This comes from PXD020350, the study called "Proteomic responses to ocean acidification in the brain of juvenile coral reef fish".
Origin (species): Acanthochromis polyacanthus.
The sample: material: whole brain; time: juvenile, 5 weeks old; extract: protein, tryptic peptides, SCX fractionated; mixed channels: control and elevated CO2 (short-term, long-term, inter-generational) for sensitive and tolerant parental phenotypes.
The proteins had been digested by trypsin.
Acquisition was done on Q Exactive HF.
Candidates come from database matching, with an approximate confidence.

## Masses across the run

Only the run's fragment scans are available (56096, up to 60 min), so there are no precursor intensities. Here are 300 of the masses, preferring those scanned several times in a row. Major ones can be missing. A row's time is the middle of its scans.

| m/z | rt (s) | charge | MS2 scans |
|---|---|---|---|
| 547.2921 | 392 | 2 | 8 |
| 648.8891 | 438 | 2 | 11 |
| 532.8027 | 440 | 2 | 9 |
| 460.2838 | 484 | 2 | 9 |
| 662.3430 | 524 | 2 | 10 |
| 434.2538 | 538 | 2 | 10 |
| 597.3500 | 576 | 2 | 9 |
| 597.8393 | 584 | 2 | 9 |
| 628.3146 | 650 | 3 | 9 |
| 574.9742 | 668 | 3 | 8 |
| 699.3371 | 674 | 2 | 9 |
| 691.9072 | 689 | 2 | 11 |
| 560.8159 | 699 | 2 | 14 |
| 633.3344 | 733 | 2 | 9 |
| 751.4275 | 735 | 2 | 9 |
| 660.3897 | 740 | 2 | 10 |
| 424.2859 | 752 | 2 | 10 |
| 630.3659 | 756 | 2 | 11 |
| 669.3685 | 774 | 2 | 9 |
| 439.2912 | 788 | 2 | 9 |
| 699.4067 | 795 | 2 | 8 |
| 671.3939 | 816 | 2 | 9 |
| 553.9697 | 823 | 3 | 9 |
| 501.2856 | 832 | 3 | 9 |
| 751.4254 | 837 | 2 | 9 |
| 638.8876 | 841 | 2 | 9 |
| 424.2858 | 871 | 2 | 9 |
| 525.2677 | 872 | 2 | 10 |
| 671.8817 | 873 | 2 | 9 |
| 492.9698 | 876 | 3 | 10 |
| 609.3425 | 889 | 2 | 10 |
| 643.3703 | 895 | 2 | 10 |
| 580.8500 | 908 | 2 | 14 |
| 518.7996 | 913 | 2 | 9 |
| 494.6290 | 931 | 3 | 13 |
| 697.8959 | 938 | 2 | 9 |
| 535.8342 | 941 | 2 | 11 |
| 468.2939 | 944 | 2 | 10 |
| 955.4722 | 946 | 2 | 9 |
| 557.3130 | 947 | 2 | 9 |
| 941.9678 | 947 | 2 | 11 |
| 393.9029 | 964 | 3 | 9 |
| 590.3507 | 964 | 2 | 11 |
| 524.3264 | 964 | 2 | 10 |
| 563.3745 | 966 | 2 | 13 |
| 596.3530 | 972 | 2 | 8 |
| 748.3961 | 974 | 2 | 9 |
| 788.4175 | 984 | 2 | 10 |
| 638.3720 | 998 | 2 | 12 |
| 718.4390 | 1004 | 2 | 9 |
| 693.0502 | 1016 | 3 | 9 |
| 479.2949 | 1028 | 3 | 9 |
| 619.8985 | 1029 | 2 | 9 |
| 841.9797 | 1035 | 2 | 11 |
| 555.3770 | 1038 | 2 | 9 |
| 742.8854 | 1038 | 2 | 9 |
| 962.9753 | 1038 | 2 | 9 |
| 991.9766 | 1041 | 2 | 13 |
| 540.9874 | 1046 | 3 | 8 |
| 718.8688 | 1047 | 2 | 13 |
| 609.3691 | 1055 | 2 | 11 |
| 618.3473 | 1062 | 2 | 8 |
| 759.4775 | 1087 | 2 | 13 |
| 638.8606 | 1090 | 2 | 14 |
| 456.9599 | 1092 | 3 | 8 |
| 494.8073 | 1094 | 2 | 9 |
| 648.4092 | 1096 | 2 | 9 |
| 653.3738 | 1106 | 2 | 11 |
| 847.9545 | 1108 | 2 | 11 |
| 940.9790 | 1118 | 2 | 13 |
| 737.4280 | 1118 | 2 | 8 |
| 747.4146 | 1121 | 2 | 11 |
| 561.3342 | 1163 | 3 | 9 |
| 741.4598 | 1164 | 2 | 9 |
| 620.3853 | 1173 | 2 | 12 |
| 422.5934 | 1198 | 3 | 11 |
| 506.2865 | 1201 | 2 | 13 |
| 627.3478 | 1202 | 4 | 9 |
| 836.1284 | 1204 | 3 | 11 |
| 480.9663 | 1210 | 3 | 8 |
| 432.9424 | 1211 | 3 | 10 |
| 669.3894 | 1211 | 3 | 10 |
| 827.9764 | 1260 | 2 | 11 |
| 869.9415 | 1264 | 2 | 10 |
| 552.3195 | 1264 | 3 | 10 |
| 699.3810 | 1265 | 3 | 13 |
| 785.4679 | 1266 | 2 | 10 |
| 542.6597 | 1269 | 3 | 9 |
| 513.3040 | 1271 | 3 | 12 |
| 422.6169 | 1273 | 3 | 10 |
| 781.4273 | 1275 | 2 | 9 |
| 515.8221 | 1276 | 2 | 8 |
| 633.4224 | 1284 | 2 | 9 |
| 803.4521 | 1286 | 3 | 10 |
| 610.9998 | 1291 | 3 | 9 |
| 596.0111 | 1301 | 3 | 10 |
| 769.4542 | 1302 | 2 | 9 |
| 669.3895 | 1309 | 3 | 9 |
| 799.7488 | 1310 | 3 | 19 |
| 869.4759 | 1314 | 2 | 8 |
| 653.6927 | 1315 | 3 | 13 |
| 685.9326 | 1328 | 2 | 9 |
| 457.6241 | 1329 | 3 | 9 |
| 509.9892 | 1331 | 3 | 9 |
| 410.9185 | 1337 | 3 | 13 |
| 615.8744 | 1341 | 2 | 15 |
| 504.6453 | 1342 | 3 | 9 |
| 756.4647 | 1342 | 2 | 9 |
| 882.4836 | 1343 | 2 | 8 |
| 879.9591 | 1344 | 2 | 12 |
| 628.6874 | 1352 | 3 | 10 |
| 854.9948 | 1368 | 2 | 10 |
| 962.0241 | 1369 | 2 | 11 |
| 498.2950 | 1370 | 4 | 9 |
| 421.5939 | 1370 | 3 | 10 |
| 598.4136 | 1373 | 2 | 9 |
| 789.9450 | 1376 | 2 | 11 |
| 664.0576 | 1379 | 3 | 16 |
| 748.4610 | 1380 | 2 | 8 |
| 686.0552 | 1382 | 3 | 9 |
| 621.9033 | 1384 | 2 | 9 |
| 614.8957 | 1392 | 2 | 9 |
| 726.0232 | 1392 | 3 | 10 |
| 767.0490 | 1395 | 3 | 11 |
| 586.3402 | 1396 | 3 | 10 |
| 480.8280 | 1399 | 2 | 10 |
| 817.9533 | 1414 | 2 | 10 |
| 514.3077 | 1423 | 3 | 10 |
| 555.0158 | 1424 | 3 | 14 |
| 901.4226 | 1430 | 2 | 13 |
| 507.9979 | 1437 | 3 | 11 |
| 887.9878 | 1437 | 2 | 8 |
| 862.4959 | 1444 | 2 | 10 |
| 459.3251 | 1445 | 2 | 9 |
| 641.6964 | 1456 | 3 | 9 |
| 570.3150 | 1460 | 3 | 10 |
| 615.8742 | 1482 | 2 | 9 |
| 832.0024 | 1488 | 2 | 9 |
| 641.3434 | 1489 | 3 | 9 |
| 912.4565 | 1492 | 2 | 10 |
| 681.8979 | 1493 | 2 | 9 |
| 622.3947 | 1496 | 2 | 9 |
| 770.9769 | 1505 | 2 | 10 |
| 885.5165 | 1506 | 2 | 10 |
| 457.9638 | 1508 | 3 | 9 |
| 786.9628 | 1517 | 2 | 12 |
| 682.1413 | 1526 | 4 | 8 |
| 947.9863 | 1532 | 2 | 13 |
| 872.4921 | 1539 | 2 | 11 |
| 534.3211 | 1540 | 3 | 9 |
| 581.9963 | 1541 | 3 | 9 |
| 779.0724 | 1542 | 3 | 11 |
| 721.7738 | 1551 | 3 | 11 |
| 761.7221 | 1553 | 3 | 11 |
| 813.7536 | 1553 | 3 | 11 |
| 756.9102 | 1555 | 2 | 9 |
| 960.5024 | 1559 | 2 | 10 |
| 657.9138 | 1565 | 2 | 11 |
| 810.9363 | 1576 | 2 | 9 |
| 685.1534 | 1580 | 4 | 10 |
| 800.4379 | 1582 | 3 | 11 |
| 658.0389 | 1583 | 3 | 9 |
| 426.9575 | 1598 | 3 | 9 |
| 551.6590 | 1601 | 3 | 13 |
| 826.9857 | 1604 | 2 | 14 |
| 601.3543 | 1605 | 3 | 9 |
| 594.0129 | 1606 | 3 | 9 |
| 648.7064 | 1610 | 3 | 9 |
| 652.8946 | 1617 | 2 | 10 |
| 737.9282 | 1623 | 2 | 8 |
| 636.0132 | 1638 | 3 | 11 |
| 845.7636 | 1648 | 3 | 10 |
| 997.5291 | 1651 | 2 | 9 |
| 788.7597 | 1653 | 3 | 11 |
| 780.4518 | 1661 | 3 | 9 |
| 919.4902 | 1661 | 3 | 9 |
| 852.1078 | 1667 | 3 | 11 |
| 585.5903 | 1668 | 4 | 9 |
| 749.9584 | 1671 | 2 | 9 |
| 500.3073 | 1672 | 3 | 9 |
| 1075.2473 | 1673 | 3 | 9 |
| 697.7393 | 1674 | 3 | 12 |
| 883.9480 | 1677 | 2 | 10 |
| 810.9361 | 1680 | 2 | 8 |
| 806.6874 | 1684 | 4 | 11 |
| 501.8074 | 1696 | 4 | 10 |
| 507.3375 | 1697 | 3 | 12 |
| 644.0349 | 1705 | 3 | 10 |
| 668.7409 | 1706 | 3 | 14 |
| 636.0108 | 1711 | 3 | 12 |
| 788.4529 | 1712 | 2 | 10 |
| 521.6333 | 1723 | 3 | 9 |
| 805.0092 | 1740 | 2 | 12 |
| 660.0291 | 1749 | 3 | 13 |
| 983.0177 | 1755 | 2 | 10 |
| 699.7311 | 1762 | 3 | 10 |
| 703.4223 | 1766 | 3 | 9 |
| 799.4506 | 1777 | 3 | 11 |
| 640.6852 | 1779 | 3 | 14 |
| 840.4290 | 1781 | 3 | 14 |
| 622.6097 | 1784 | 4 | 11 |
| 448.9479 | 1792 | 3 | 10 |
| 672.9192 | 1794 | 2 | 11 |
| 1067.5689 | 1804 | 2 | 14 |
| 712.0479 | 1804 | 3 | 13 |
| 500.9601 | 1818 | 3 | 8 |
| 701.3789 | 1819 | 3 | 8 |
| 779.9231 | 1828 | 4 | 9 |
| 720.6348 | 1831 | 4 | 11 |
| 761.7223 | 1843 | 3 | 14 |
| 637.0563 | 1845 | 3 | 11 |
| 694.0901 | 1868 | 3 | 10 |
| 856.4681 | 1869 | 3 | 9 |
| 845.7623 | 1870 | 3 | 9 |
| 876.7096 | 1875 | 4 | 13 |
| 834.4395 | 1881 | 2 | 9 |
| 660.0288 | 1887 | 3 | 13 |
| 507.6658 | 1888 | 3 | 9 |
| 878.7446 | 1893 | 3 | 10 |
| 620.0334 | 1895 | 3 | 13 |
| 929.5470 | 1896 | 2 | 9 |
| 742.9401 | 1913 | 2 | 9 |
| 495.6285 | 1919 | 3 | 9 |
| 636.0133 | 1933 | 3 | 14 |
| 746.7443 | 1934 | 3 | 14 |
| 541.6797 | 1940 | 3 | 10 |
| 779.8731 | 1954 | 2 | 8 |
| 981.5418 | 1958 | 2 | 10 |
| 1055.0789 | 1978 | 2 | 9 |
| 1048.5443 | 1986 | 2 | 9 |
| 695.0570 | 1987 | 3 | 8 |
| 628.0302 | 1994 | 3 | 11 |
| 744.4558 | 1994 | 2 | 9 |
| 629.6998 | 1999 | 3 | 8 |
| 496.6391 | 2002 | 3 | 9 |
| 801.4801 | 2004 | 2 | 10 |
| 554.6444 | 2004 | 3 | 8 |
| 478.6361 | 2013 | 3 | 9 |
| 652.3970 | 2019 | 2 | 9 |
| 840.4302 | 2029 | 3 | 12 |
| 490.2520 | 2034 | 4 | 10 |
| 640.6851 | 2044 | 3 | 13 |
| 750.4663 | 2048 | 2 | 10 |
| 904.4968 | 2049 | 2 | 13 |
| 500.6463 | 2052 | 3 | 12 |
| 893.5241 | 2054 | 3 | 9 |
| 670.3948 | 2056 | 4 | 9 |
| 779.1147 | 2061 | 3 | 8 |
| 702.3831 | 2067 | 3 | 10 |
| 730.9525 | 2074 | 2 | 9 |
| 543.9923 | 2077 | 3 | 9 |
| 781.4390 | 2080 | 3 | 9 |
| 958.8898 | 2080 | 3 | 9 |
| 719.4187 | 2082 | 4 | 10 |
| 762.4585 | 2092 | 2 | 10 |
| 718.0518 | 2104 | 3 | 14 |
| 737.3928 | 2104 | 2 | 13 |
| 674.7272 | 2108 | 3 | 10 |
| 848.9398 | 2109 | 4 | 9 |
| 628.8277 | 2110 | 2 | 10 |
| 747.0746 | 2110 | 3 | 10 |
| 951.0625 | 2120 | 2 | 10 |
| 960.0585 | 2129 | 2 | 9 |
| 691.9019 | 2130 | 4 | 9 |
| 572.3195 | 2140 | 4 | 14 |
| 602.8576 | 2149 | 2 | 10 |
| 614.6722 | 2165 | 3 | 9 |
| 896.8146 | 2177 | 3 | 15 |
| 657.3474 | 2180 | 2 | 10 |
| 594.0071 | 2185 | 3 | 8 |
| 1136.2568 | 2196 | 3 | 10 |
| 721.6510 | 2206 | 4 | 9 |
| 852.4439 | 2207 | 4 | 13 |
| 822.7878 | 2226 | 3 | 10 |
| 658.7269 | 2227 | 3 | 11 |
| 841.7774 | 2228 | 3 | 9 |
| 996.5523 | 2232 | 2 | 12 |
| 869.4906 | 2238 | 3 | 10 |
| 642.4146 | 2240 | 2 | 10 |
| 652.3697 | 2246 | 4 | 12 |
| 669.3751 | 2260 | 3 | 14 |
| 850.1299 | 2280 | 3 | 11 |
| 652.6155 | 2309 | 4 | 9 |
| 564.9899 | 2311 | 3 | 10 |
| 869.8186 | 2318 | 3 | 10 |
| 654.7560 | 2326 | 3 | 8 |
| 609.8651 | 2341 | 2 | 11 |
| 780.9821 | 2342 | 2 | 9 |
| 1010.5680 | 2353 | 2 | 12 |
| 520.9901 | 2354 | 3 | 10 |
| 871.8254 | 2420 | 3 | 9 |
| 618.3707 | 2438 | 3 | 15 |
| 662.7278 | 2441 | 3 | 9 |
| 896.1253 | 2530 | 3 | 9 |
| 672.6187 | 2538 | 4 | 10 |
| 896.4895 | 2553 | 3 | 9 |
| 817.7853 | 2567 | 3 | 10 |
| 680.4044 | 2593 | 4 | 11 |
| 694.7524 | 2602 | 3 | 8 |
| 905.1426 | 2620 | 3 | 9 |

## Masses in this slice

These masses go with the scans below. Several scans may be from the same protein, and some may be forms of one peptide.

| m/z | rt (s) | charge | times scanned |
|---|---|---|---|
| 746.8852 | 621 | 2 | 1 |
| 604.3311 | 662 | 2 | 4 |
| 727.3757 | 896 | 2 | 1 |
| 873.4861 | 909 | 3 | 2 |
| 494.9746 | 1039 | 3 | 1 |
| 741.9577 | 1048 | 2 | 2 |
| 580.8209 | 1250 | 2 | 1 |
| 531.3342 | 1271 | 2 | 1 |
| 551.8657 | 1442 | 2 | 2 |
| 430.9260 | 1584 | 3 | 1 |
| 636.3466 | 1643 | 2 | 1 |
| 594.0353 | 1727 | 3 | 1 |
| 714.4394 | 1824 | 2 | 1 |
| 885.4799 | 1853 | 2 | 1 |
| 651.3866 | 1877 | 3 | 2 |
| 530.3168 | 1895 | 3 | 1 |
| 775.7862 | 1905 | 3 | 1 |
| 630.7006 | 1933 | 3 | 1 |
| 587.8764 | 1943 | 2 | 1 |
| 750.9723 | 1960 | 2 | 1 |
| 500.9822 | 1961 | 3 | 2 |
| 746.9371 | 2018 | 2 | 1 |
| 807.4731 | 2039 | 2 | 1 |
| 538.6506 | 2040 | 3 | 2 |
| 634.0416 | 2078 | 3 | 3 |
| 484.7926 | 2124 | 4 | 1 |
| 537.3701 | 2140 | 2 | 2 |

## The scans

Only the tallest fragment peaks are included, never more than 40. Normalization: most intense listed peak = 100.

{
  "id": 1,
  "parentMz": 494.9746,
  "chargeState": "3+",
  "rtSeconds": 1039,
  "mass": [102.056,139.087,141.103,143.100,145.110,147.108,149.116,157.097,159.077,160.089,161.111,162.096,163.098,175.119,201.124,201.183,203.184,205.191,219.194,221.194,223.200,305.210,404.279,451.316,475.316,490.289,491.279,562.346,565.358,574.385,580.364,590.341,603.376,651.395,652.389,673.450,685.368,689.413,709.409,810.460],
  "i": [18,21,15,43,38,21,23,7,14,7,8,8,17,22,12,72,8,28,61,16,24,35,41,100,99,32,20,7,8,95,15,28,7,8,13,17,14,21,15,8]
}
Putative peptide: (itraq8)-VAVVTGSNK(itraq8) (prob. 0.99)
From: Carbonyl reductase [NADPH] 1-like (A0A3Q1FCM1)
Interpreted peaks:
305.210  tag ion
404.279  b1
451.316  y1
475.316  b2
565.358  y2
574.385  b3
652.389  y3
673.450  b4
709.409  y4
810.460  y5

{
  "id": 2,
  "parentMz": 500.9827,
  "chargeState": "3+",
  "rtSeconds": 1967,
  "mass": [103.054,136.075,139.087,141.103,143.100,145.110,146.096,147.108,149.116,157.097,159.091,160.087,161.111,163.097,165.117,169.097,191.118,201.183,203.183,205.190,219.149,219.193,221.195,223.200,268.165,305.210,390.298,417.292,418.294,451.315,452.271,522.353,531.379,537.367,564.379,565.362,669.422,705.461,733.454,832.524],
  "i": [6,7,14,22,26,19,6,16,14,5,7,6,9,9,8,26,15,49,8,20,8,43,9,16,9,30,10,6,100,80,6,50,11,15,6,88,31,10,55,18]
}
Putative peptide: (itraq8)-LFPAVFAK(itraq8) (prob. 0.99)
From: Ryanodine receptor 2 (A0A3Q1EA25)
Interpreted peaks:
141.103  int. PA-CO
169.097  int. PA
268.165  int. PAV
305.210  tag ion
390.298  a1
418.294  b1
451.315  y1
522.353  y2
537.367  a2
565.362  b2
669.422  y3
705.461  a4
733.454  b4
832.524  b5

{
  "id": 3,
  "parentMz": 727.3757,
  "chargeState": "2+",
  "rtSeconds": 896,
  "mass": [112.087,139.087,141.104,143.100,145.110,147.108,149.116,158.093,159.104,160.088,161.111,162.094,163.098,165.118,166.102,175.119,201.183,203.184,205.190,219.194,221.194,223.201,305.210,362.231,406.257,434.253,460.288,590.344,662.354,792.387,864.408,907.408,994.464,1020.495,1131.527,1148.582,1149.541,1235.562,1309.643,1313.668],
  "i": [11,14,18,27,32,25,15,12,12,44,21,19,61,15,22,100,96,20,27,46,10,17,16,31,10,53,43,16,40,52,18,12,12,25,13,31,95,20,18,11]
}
Putative peptide: (itraq8)-GIDSDSDATIR (prob. 0.99)
From: Ryanodine receptor 2 (A0A3Q1EA25)
Interpreted peaks:
112.087  imm(R-NH3)
158.093  y1-NH3
175.119  y1
305.210  tag ion
362.231  b1
460.288  y4
590.344  b3
662.354  y6
864.408  y8
994.464  b7

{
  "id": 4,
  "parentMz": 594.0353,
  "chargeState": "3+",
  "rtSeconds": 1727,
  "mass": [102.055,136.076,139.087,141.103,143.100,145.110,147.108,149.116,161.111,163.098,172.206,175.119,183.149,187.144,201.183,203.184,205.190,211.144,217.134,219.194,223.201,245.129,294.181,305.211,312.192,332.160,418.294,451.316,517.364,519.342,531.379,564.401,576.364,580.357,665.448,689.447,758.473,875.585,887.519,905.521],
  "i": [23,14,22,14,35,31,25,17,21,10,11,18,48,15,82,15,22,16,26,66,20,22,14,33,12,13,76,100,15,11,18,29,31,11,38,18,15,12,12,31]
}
Putative peptide: (itraq8)-LTGISEPITIK(itraq8) (prob. 0.90)
From: Olfactomedin 1 (A0A3Q1FFF0)
Interpreted peaks:
102.055  imm(E)
294.181  int. PIT-H2O
305.211  tag ion
312.192  int. PIT
418.294  b1
451.316  y1
519.342  b2
564.401  y2
576.364  b3
665.448  y3
689.447  b4
758.473  b5-H2O
875.585  y5
887.519  b6-H2O
905.521  b6

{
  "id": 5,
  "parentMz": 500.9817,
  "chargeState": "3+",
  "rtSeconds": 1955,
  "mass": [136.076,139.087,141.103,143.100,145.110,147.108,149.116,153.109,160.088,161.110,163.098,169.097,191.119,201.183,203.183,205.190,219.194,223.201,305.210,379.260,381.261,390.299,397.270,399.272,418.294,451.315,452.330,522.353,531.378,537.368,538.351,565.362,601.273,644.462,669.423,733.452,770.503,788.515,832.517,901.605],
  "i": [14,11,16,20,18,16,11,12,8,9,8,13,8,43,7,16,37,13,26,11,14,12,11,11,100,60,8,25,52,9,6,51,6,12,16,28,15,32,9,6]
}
Same precursor as scan 2 and at about the same time. The peaks in common include scan 2's b1, b2, b4, b5, y1, y2 and y3.
Putative peptide: (itraq8)-LFPAVFAK(itraq8) (prob. 0.99)
From: Ryanodine receptor 2 (A0A3Q1EA25)
Interpreted peaks:
305.210  tag ion
390.299  a1
418.294  b1
451.315  y1
522.353  y2
537.368  a2
565.362  b2
669.423  y3
733.452  b4
832.517  b5

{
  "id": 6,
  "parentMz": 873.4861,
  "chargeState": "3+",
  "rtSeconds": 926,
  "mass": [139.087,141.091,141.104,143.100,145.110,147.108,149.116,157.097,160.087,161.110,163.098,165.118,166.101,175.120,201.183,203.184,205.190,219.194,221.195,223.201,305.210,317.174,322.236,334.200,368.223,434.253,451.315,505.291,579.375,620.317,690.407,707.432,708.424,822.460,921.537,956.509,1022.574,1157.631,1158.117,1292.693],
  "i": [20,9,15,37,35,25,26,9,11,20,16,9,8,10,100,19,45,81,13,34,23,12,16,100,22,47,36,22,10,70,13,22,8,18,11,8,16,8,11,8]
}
Putative peptide: unassigned

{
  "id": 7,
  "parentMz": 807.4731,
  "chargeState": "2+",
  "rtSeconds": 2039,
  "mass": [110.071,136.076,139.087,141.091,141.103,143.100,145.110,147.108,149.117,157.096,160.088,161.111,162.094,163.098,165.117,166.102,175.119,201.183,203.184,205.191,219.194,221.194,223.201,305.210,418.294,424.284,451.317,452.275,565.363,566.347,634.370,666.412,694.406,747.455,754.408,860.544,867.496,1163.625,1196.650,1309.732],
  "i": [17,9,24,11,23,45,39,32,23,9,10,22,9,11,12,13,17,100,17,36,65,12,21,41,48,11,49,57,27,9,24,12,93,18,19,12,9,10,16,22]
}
Putative peptide: (itraq8)-ISELLGMDK(itraq8) (prob. 0.99)
From: Ryanodine receptor 2 (A0A3Q1EA25)
Interpreted peaks:
305.210  tag ion
418.294  b1
451.317  y1
566.347  y2
634.370  b3
747.455  b4
754.408  y4
860.544  b5
867.496  y5
1163.625  b8
1196.650  y8

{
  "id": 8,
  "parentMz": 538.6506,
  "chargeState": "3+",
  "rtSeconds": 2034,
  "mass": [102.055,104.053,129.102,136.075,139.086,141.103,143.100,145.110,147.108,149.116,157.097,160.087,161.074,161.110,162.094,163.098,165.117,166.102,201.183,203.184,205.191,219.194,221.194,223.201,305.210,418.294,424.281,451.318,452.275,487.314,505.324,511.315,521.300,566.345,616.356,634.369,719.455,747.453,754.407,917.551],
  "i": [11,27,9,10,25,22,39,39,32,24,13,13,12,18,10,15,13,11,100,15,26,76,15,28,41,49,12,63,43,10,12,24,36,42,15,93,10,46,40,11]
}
The same neutral mass as scan 7, at another charge and at about the same time. The peaks in common include that scan's b1, b3, b4, y1, y2 and y4.
Putative peptide: (itraq8)-ISELLGMDK(itraq8) (prob. 0.99)
From: Ryanodine receptor 2 (A0A3Q1EA25)
Interpreted peaks:
102.055  imm(E)
104.053  imm(M)
305.210  tag ion
418.294  b1
451.318  y1
487.314  b2-H2O
505.324  b2
566.345  y2
616.356  b3-H2O
634.369  b3
719.455  a4
747.453  b4
754.407  y4
917.551  b6

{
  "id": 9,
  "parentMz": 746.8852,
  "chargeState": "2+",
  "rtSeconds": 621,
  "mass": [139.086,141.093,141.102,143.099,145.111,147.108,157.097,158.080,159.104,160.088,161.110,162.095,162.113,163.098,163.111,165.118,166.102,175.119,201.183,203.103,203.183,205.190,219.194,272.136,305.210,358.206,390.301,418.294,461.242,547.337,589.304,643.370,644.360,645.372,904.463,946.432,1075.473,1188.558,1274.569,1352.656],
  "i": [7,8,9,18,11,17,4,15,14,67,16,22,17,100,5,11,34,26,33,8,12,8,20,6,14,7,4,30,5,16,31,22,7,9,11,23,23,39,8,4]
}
Putative peptide: (itraq8)-LEGGQDQTANR (prob. 0.99)
From: Ryanodine receptor 2 (A0A3Q1EA25)
Interpreted peaks:
175.119  y1
272.136  y2-NH3
305.210  tag ion
390.301  a1
418.294  b1
461.242  y4
547.337  b2
589.304  y5
643.370  b4-H2O
904.463  b6
946.432  y9
1075.473  y10

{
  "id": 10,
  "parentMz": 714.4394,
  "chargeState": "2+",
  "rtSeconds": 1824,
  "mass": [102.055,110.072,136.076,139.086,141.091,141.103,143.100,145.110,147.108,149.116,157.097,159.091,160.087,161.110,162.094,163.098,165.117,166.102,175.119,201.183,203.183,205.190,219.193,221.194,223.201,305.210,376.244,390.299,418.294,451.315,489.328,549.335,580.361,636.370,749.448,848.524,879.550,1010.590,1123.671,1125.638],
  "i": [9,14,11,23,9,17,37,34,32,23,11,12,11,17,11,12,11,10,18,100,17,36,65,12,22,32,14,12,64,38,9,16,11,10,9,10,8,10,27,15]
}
Putative peptide: (itraq8)-LMSLVEK(itraq8) (prob. 0.99)
From: Ryanodine receptor 2 (A0A3Q1EA25)
Interpreted peaks:
102.055  imm(E)
390.299  a1
418.294  b1
451.315  y1
549.335  b2
580.361  y2
636.370  b3
749.448  b4
848.524  b5
879.550  y5
1010.590  y6

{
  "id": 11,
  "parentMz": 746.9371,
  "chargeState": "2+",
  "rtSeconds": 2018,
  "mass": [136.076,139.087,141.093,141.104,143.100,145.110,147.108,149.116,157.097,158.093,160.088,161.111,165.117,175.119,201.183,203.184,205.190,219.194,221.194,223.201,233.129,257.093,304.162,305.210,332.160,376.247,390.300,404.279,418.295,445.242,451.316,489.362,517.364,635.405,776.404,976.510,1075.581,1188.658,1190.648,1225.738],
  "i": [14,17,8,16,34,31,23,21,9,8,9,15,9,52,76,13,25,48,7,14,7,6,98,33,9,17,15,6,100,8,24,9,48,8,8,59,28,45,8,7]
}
Putative peptide: (itraq8)-LVPYALLDER (prob. 0.90)
From: Ryanodine receptor 2 (A0A3Q1EA25)
Interpreted peaks:
136.076  imm(Y)
158.093  y1-NH3
175.119  y1
304.162  y2
305.210  tag ion
332.160  int. PYA
390.300  a1
418.295  b1
445.242  int. PYAL
517.364  b2
976.510  y8
1075.581  y9

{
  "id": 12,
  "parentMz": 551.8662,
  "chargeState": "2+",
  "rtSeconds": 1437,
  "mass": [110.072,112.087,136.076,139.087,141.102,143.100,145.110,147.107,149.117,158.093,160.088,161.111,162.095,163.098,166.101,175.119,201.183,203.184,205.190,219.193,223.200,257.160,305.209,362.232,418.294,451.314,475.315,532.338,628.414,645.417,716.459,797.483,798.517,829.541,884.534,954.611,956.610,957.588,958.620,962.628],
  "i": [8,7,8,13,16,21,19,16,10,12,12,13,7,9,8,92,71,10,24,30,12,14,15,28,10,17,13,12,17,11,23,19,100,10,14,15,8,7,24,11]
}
Putative peptide: (itraq8)-GIGLAIVR (prob. 0.99)
From: Carbonyl reductase [NADPH] 1-like (A0A3Q1FCM1)
Interpreted peaks:
112.087  imm(R-NH3)
158.093  y1-NH3
175.119  y1
257.160  y2-NH3
305.209  tag ion
362.232  b1
475.315  b2
532.338  b3
628.414  y6
645.417  b4
716.459  b5
829.541  b6

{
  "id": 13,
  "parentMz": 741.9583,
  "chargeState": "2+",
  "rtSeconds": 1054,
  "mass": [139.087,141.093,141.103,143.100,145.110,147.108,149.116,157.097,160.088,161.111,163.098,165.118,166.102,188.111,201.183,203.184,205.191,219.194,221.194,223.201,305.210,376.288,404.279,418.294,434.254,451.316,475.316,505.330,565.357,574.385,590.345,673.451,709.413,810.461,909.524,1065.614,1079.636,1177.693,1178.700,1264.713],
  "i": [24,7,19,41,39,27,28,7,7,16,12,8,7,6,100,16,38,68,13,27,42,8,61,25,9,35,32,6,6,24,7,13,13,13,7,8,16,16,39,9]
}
Same neutral mass as scan 1, at another charge and at about the same time. Recurring here: scan 1's b1, b2, b3, b4, y1, y2, y4 and y5.
Putative peptide: (itraq8)-VAVVTGSNK(itraq8) (prob. 0.99)
From: Carbonyl reductase [NADPH] 1-like (A0A3Q1FCM1)
Interpreted peaks:
305.210  tag ion
376.288  a1
404.279  b1
451.316  y1
475.316  b2
565.357  y2
574.385  b3
673.451  b4
709.413  y4
810.461  y5
909.524  y6
1079.636  y8

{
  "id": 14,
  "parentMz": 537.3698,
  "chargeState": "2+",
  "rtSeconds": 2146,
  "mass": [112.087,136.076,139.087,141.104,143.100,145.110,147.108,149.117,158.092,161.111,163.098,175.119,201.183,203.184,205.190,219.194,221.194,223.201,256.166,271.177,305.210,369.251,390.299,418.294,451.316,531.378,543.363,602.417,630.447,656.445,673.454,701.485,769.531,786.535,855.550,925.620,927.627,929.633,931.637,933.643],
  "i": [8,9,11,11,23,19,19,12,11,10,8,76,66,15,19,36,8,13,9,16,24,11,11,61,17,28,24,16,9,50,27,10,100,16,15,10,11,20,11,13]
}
Putative peptide: (itraq8)-LLAALIR (prob. 0.98)
From: Ryanodine receptor 2 (A0A3Q1EA25)
Interpreted peaks:
112.087  imm(R-NH3)
158.092  y1-NH3
175.119  y1
256.166  int. LAA
271.177  y2-NH3
305.210  tag ion
369.251  int. LAAL
390.299  a1
418.294  b1
531.378  b2
543.363  y5
602.417  b3
656.445  y6
673.454  b4
786.535  b5

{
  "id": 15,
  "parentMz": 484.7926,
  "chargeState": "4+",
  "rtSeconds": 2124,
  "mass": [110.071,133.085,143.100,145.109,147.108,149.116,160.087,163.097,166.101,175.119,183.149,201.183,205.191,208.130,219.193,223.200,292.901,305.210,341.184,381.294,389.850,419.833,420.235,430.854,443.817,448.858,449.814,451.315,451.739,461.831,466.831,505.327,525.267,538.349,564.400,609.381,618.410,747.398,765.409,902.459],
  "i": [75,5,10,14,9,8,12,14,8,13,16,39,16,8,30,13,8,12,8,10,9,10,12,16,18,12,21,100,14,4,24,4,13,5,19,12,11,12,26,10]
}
Putative peptide: (itraq8)-DMLTHFLPLIK(itraq8) (prob. 0.99)
From: Carbonyl reductase [NADPH] 1-like (A0A3Q1FCM1)
Interpreted peaks:
110.071  imm(H)
305.210  tag ion
420.235  b1
451.315  y1
451.739  b5++
525.267  b6++
564.400  y2
747.398  b4-H2O
765.409  b4
902.459  b5

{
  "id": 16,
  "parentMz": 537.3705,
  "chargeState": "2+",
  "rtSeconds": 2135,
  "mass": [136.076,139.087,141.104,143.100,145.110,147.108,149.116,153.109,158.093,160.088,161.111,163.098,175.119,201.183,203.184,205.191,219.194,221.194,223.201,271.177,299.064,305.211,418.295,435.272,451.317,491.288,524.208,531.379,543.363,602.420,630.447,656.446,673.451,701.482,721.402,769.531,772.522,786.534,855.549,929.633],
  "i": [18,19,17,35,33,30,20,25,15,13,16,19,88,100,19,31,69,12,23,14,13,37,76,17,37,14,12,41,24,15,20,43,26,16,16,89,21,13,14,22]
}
The same precursor as scan 14 and at about the same time. Shared peaks include scan 14's b1, b2, b3, b4, b5, y1, y5 and y6.
Putative peptide: (itraq8)-LLAALIR (prob. 0.98)
From: Ryanodine receptor 2 (A0A3Q1EA25)
Interpreted peaks:
158.093  y1-NH3
175.119  y1
271.177  y2-NH3
305.211  tag ion
418.295  b1
531.379  b2
543.363  y5
602.420  b3
656.446  y6
673.451  b4
786.534  b5

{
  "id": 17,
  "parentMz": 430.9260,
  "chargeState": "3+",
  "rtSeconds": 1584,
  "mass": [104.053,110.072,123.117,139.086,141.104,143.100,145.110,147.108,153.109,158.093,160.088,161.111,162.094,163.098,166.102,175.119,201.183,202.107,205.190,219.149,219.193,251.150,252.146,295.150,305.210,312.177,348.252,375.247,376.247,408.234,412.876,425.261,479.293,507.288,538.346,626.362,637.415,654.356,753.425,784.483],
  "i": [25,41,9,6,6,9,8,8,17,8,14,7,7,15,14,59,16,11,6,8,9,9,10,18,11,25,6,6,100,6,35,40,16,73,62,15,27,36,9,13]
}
Putative peptide: (itraq8)-AMFVLLHR (prob. 0.99)
From: Ryanodine receptor 2 (A0A3Q1EA25)
Interpreted peaks:
104.053  imm(M)
110.072  imm(H)
158.093  y1-NH3
175.119  y1
251.150  int. LH
295.150  y2-NH3
305.210  tag ion
312.177  y2
348.252  a1
376.247  b1
408.234  y3-NH3
425.261  y3
479.293  a2
507.288  b2
538.346  y4
626.362  a3
637.415  y5
654.356  b3
753.425  b4
784.483  y6

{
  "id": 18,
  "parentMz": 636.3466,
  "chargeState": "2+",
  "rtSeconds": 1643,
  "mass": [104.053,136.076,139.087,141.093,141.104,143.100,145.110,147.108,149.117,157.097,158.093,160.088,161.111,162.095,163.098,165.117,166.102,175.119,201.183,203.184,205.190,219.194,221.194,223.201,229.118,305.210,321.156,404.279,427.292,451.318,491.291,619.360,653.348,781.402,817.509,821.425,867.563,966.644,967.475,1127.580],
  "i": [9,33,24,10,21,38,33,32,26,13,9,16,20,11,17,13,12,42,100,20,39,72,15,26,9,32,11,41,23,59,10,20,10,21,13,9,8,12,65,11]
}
Putative peptide: (itraq8)-WQMALYR (prob. 0.99)
From: Ryanodine receptor 2 (A0A3Q1EA25)
Interpreted peaks:
104.053  imm(M)
136.076  imm(Y)
158.093  y1-NH3
175.119  y1
305.210  tag ion
321.156  y2-NH3
491.291  b1
619.360  b2
653.348  y5
781.402  y6
821.425  b4

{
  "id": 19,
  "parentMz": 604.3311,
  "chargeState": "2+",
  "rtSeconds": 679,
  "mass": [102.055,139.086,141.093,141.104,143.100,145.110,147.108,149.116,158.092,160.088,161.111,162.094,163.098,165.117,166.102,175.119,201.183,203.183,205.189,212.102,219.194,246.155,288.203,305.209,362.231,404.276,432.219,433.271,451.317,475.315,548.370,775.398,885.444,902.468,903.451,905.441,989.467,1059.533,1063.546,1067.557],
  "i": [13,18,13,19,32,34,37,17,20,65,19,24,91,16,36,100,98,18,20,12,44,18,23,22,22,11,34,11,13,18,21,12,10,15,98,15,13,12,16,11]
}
Putative peptide: (itraq8)-GIVSDQER (prob. 0.35); or something else (prob. 0.65)
From: Ryanodine receptor 2 (A0A3Q1EA25), if the peptide is right
Interpreted peaks:
102.055  imm(E)
158.092  y1-NH3
175.119  y1
362.231  b1
432.219  y3
475.315  b2

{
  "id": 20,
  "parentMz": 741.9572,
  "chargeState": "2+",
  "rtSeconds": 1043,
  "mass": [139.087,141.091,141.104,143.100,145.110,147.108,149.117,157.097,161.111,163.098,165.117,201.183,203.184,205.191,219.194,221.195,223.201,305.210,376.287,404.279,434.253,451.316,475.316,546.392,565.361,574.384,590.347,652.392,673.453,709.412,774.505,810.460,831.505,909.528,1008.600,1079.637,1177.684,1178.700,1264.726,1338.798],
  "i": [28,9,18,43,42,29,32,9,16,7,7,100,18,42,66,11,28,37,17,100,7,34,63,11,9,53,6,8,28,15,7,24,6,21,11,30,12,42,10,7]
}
The same neutral mass as scan 1, at another charge and at about the same time. Shared peaks include scan 1's b2, b3, b4, y1, y2, y3, y4 and y5.
Putative peptide: (itraq8)-VAVVTGSNK(itraq8) (prob. 0.99)
From: Carbonyl reductase [NADPH] 1-like (A0A3Q1FCM1)
Interpreted peaks:
305.210  tag ion
376.287  a1
404.279  b1
451.316  y1
475.316  b2
546.392  a3
565.361  y2
574.384  b3
652.392  y3
673.453  b4
709.412  y4
774.505  b5
810.460  y5
909.528  y6
1008.600  y7
1079.637  y8

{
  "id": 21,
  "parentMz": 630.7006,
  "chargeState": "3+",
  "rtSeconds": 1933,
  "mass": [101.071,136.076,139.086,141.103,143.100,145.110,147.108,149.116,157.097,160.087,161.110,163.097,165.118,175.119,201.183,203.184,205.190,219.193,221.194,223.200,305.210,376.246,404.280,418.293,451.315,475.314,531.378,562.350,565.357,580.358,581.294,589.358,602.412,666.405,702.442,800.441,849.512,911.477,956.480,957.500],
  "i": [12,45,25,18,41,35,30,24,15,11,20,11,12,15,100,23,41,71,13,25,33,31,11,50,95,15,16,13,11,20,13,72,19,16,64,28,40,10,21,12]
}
Putative peptide: (itraq8)-AVNLFLQGYEK(itraq8) (prob. 0.99)
From: Ryanodine receptor 2 (A0A3Q1EA25)
Interpreted peaks:
101.071  imm(Q)
136.076  imm(Y)
305.210  tag ion
376.246  b1
451.315  y1
475.314  b2
562.350  y2-H2O
580.358  y2
589.358  b3
702.442  b4
800.441  y4
849.512  b5
911.477  y5-NH3

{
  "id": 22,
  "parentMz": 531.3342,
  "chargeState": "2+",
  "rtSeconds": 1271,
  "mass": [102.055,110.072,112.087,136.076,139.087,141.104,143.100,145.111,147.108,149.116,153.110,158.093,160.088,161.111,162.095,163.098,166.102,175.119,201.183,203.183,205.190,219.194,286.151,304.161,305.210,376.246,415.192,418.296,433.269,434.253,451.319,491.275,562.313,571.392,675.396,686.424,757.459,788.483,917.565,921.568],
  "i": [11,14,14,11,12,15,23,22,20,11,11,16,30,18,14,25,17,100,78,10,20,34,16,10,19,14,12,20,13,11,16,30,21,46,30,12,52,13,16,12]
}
Putative peptide: (itraq8)-ADALLVR (prob. 0.85); or something else (prob. 0.15)
From: Olfactomedin 1 (A0A3Q1FFF0)
Interpreted peaks:
112.087  imm(R-NH3)
158.093  y1-NH3
175.119  y1
305.210  tag ion
376.246  b1
491.275  b2
562.313  b3
571.392  y5
675.396  b4
686.424  y6
788.483  b5

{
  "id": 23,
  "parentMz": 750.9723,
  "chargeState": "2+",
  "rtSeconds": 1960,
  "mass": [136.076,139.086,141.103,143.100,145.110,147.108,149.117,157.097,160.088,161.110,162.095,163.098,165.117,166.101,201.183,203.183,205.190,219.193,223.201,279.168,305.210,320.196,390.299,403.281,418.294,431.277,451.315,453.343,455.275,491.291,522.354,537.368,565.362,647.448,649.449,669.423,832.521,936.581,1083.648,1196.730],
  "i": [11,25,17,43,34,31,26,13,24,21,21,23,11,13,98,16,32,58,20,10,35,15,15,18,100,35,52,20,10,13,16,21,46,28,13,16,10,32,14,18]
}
The same neutral mass as scan 2, at another charge and at about the same time. The peaks in common include that scan's b1, b2, b5, y1, y2 and y3.
Putative peptide: (itraq8)-LFPAVFAK(itraq8) (prob. 0.99)
From: Ryanodine receptor 2 (A0A3Q1EA25)
Interpreted peaks:
305.210  tag ion
390.299  a1
418.294  b1
451.315  y1
522.354  y2
537.368  a2
565.362  b2
669.423  y3
832.521  b5
936.581  y6
1083.648  y7

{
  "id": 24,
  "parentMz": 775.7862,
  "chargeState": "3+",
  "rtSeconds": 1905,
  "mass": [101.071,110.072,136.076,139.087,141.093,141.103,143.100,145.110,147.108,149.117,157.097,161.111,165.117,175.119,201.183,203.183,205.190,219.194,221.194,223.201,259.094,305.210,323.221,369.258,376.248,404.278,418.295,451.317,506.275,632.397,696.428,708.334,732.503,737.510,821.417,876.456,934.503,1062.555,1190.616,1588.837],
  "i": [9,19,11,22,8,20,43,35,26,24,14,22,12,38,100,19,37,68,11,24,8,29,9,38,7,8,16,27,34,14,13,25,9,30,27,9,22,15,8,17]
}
Putative peptide: (itraq8)-K(itraq8)PSTLQQLISDTMVR (prob. 0.99)
From: Ryanodine receptor 2 (A0A3Q1EA25)
Interpreted peaks:
101.071  imm(Q)
175.119  y1
305.210  tag ion
369.258  b1++
506.275  y4
632.397  b6++
696.428  b7++
708.334  y6
737.510  b1
821.417  y7
934.503  y8
1062.555  y9
1190.616  y10
1588.837  y14

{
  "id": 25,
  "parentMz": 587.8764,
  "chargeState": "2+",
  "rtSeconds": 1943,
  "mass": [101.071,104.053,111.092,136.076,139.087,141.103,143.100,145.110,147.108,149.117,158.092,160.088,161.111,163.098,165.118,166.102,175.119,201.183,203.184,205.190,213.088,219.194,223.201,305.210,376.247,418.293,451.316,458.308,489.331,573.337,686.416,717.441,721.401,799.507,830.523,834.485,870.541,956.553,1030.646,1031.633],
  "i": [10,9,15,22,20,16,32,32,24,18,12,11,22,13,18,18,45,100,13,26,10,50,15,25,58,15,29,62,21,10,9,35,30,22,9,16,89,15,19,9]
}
Putative peptide: (itraq8)-ALIDLLGR (prob. 0.90); or (itraq8)-ALIDILGR (prob. 0.05)
From: Ryanodine receptor 2 (A0A3Q1EA25)
Interpreted peaks, taking the likeliest candidate:
158.092  y1-NH3
175.119  y1
305.210  tag ion
376.247  b1
458.308  y4
489.331  b2
573.337  y5
686.416  y6
717.441  b4
799.507  y7
830.523  b5

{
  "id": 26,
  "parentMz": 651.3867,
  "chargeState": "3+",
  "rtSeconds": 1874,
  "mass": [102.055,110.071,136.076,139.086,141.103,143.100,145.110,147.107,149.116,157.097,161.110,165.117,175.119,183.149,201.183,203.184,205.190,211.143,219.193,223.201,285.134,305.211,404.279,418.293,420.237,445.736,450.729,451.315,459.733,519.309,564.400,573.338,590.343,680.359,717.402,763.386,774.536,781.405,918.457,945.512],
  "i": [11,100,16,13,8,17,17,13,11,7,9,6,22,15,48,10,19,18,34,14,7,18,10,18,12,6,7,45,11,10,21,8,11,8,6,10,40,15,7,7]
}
Against scan 15, this peptide measures about 16.00 Da heavier. Shared peaks include scan 15's b1, y1 and y2. Moved by the same mass, divided by the ion's charge: scan 15's b4 to 781.405, b5 to 918.457, b5++ to 459.733.
Putative peptide: (itraq8)-DM(ox)LTHFLPLIK(itraq8) (prob. 0.99)
From: Carbonyl reductase [NADPH] 1-like (A0A3Q1FCM1)
Interpreted peaks:
110.071  imm(H)
183.149  int. LP-CO
211.143  int. LP
285.134  int. HF
305.211  tag ion
420.237  b1
450.729  b5-H2O++
451.315  y1
459.733  b5++
564.400  y2
680.359  b3
717.402  b4-CH4SO
763.386  b4-H2O
774.536  y4
781.405  b4
918.457  b5

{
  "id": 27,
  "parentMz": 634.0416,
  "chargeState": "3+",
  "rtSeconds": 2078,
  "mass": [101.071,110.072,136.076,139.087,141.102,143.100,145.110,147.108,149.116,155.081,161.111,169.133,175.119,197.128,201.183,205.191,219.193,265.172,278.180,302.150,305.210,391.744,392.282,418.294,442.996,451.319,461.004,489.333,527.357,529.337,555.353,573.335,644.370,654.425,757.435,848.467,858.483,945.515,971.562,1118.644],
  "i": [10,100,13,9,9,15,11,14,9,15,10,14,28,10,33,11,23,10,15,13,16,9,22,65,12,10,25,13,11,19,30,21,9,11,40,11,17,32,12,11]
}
Putative peptide: (itraq8)-LHVQFLTPVLWSR (prob. 0.99)
From: Ryanodine receptor 2 (A0A3Q1EA25)
Interpreted peaks:
101.071  imm(Q)
110.072  imm(H)
169.133  int. PV-CO
175.119  y1
197.128  int. PV
278.180  b2++
305.210  tag ion
391.744  b4++
418.294  b1
527.357  a2
555.353  b2
654.425  b3
757.435  y6
858.483  y7
971.562  y8
1118.644  y9

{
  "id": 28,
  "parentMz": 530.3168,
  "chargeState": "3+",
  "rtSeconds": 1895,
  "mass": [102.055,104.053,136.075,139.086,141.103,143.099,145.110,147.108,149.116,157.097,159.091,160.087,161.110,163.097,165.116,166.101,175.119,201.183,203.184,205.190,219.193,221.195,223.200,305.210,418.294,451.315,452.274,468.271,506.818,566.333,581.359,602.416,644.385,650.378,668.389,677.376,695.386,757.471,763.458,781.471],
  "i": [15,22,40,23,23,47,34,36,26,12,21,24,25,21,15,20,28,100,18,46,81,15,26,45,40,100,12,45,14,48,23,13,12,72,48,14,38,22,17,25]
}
Putative peptide: (itraq8)-YLSLIEDK(itraq8) (prob. 0.99)
From: Ryanodine receptor 2 (A0A3Q1EA25)
Interpreted peaks:
102.055  imm(E)
136.075  imm(Y)
305.210  tag ion
451.315  y1
452.274  y5-H2O++
468.271  b1
581.359  b2
650.378  b3-H2O
668.389  b3
677.376  y3-H2O
695.386  y3
763.458  b4-H2O
781.471  b4

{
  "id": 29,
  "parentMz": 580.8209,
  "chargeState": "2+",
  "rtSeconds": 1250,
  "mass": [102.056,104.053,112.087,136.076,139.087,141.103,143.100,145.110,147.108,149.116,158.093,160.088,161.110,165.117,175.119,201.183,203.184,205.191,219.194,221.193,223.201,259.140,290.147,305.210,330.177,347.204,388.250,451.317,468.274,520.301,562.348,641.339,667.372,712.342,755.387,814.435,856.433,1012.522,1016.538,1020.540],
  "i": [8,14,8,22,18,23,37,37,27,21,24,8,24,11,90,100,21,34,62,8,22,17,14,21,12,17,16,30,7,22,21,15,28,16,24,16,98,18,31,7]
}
Putative peptide: (itraq8)-TNFFATR (prob. 0.99)
From: Carbonyl reductase [NADPH] 1-like (A0A3Q1FCM1)
Interpreted peaks:
112.087  imm(R-NH3)
158.093  y1-NH3
175.119  y1
259.140  y2-NH3
330.177  y3-NH3
347.204  y3
520.301  b2
641.339  y5
667.372  b3
755.387  y6
814.435  b4

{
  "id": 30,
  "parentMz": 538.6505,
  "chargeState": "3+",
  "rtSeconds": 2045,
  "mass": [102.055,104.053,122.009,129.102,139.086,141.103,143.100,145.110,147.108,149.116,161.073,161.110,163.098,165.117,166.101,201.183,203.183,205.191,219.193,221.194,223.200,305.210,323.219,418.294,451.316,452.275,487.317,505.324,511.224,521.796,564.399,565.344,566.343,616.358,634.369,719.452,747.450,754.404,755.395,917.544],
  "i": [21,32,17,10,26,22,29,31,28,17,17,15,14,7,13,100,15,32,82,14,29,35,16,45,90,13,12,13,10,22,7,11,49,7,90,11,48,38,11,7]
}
Same precursor as scan 8 and at about the same time. Recurring here: scan 8's b1, b2, b3, b4, y1, y2 and y4.
Putative peptide: (itraq8)-ISELLGMDK(itraq8) (prob. 0.99)
From: Ryanodine receptor 2 (A0A3Q1EA25)
Interpreted peaks:
102.055  imm(E)
104.053  imm(M)
305.210  tag ion
418.294  b1
451.316  y1
487.317  b2-H2O
505.324  b2
566.343  y2
616.358  b3-H2O
634.369  b3
719.452  a4
747.450  b4
754.404  y4

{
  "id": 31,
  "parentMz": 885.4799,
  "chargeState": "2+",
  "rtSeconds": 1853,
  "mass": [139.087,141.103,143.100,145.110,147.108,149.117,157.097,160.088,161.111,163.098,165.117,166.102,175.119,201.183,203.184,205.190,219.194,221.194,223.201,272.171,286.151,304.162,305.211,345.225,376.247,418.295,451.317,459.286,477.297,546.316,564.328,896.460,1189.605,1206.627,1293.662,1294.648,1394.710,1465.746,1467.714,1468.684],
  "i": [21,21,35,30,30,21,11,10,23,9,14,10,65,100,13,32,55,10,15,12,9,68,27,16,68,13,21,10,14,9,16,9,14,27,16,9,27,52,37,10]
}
Putative peptide: (itraq8)-ATSPNVFQFELGR (prob. 0.99)
From: Ryanodine receptor 2 (A0A3Q1EA25)
Interpreted peaks:
175.119  y1
305.211  tag ion
345.225  y3
376.247  b1
459.286  b2-H2O
477.297  b2
546.316  b3-H2O
564.328  b3
896.460  y7
1189.605  y10-NH3
1206.627  y10
1293.662  y11
1394.710  y12

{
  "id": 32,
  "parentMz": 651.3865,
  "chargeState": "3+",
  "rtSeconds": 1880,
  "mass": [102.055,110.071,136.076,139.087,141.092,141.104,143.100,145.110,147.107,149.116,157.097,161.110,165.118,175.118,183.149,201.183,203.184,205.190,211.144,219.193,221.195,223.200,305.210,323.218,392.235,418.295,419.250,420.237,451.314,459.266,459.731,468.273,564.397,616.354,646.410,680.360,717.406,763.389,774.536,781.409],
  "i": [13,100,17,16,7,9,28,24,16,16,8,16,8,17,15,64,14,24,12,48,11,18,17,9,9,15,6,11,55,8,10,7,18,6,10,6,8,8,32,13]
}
The same precursor as scan 26 and at about the same time. Recurring here: scan 26's b1, b3, b4, b5++, y1, y2 and y4.
Putative peptide: (itraq8)-DM(ox)LTHFLPLIK(itraq8) (prob. 0.99)
From: Carbonyl reductase [NADPH] 1-like (A0A3Q1FCM1)
Interpreted peaks:
110.071  imm(H)
305.210  tag ion
420.237  b1
451.314  y1
459.731  b5++
564.397  y2
616.354  b3-CH4SO
680.360  b3
717.406  b4-CH4SO
763.389  b4-H2O
774.536  y4
781.409  b4

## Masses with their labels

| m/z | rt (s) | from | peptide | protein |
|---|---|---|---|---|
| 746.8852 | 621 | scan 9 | (itraq8)-LEGGQDQTANR | Ryanodine receptor 2 (A0A3Q1EA25) |
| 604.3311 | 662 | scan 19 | (itraq8)-GIVSDQER (only a guess) | Ryanodine receptor 2 (A0A3Q1EA25), if the peptide is right |
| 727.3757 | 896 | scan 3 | (itraq8)-GIDSDSDATIR | Ryanodine receptor 2 (A0A3Q1EA25) |
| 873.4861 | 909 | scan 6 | not assigned | - |
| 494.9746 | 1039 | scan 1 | (itraq8)-VAVVTGSNK(itraq8) | Carbonyl reductase [NADPH] 1-like (A0A3Q1FCM1) |
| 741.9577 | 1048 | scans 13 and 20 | (itraq8)-VAVVTGSNK(itraq8) | Carbonyl reductase [NADPH] 1-like (A0A3Q1FCM1) |
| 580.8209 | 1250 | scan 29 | (itraq8)-TNFFATR | Carbonyl reductase [NADPH] 1-like (A0A3Q1FCM1) |
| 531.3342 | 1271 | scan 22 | (itraq8)-ADALLVR | Olfactomedin 1 (A0A3Q1FFF0) |
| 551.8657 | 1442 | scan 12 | (itraq8)-GIGLAIVR | Carbonyl reductase [NADPH] 1-like (A0A3Q1FCM1) |
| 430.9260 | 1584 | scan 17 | (itraq8)-AMFVLLHR | Ryanodine receptor 2 (A0A3Q1EA25) |
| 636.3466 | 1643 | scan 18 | (itraq8)-WQMALYR | Ryanodine receptor 2 (A0A3Q1EA25) |
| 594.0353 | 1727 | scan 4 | (itraq8)-LTGISEPITIK(itraq8) | Olfactomedin 1 (A0A3Q1FFF0) |
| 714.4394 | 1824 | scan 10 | (itraq8)-LMSLVEK(itraq8) | Ryanodine receptor 2 (A0A3Q1EA25) |
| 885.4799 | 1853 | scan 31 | (itraq8)-ATSPNVFQFELGR | Ryanodine receptor 2 (A0A3Q1EA25) |
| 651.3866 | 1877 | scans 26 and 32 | (itraq8)-DM(ox)LTHFLPLIK(itraq8) | Carbonyl reductase [NADPH] 1-like (A0A3Q1FCM1) |
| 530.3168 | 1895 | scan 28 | (itraq8)-YLSLIEDK(itraq8) | Ryanodine receptor 2 (A0A3Q1EA25) |
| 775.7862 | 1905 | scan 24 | (itraq8)-K(itraq8)PSTLQQLISDTMVR | Ryanodine receptor 2 (A0A3Q1EA25) |
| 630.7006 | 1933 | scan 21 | (itraq8)-AVNLFLQGYEK(itraq8) | Ryanodine receptor 2 (A0A3Q1EA25) |
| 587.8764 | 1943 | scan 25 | (itraq8)-ALIDLLGR | Ryanodine receptor 2 (A0A3Q1EA25) |
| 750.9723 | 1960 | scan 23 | (itraq8)-LFPAVFAK(itraq8) | Ryanodine receptor 2 (A0A3Q1EA25) |
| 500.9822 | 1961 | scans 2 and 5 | (itraq8)-LFPAVFAK(itraq8) | Ryanodine receptor 2 (A0A3Q1EA25) |
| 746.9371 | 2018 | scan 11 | (itraq8)-LVPYALLDER | Ryanodine receptor 2 (A0A3Q1EA25) |
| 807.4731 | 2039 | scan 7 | (itraq8)-ISELLGMDK(itraq8) | Ryanodine receptor 2 (A0A3Q1EA25) |
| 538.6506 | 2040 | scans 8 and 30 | (itraq8)-ISELLGMDK(itraq8) | Ryanodine receptor 2 (A0A3Q1EA25) |
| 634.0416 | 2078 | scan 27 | (itraq8)-LHVQFLTPVLWSR | Ryanodine receptor 2 (A0A3Q1EA25) |
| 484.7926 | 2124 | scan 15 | (itraq8)-DMLTHFLPLIK(itraq8) | Carbonyl reductase [NADPH] 1-like (A0A3Q1FCM1) |
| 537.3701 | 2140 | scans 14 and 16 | (itraq8)-LLAALIR | Ryanodine receptor 2 (A0A3Q1EA25) |

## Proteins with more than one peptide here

- Scans 1, 12, 13, 15, 20, 26, 29 and 32: 4 peptides of Carbonyl reductase [NADPH] 1-like (A0A3Q1FCM1). These scans cover residues 5-21 and 111-128 of its 173 residues.
- Scans 2, 3, 5, 7, 8, 9, 10, 11, 14, 16, 17, 18, 21, 23, 24, 25, 27, 28, 30 and 31: 15 peptides of Ryanodine receptor 2 (A0A3Q1EA25). These scans cover residues 298-305, 529-535, 827-837, 1021-1030, 1516-1536, 1563-1575, 1962-1972, 1975-1981, 2000-2014, 2029-2036, 2341-2348, 3466-3472, 3544-3554 and 4501-4509 of its 4802 residues. Scan 19 may belong here too.
- Scans 4 and 22: 2 peptides of Olfactomedin 1 (A0A3Q1FFF0). These scans cover residues 150-156 and 207-217 of its 452 residues.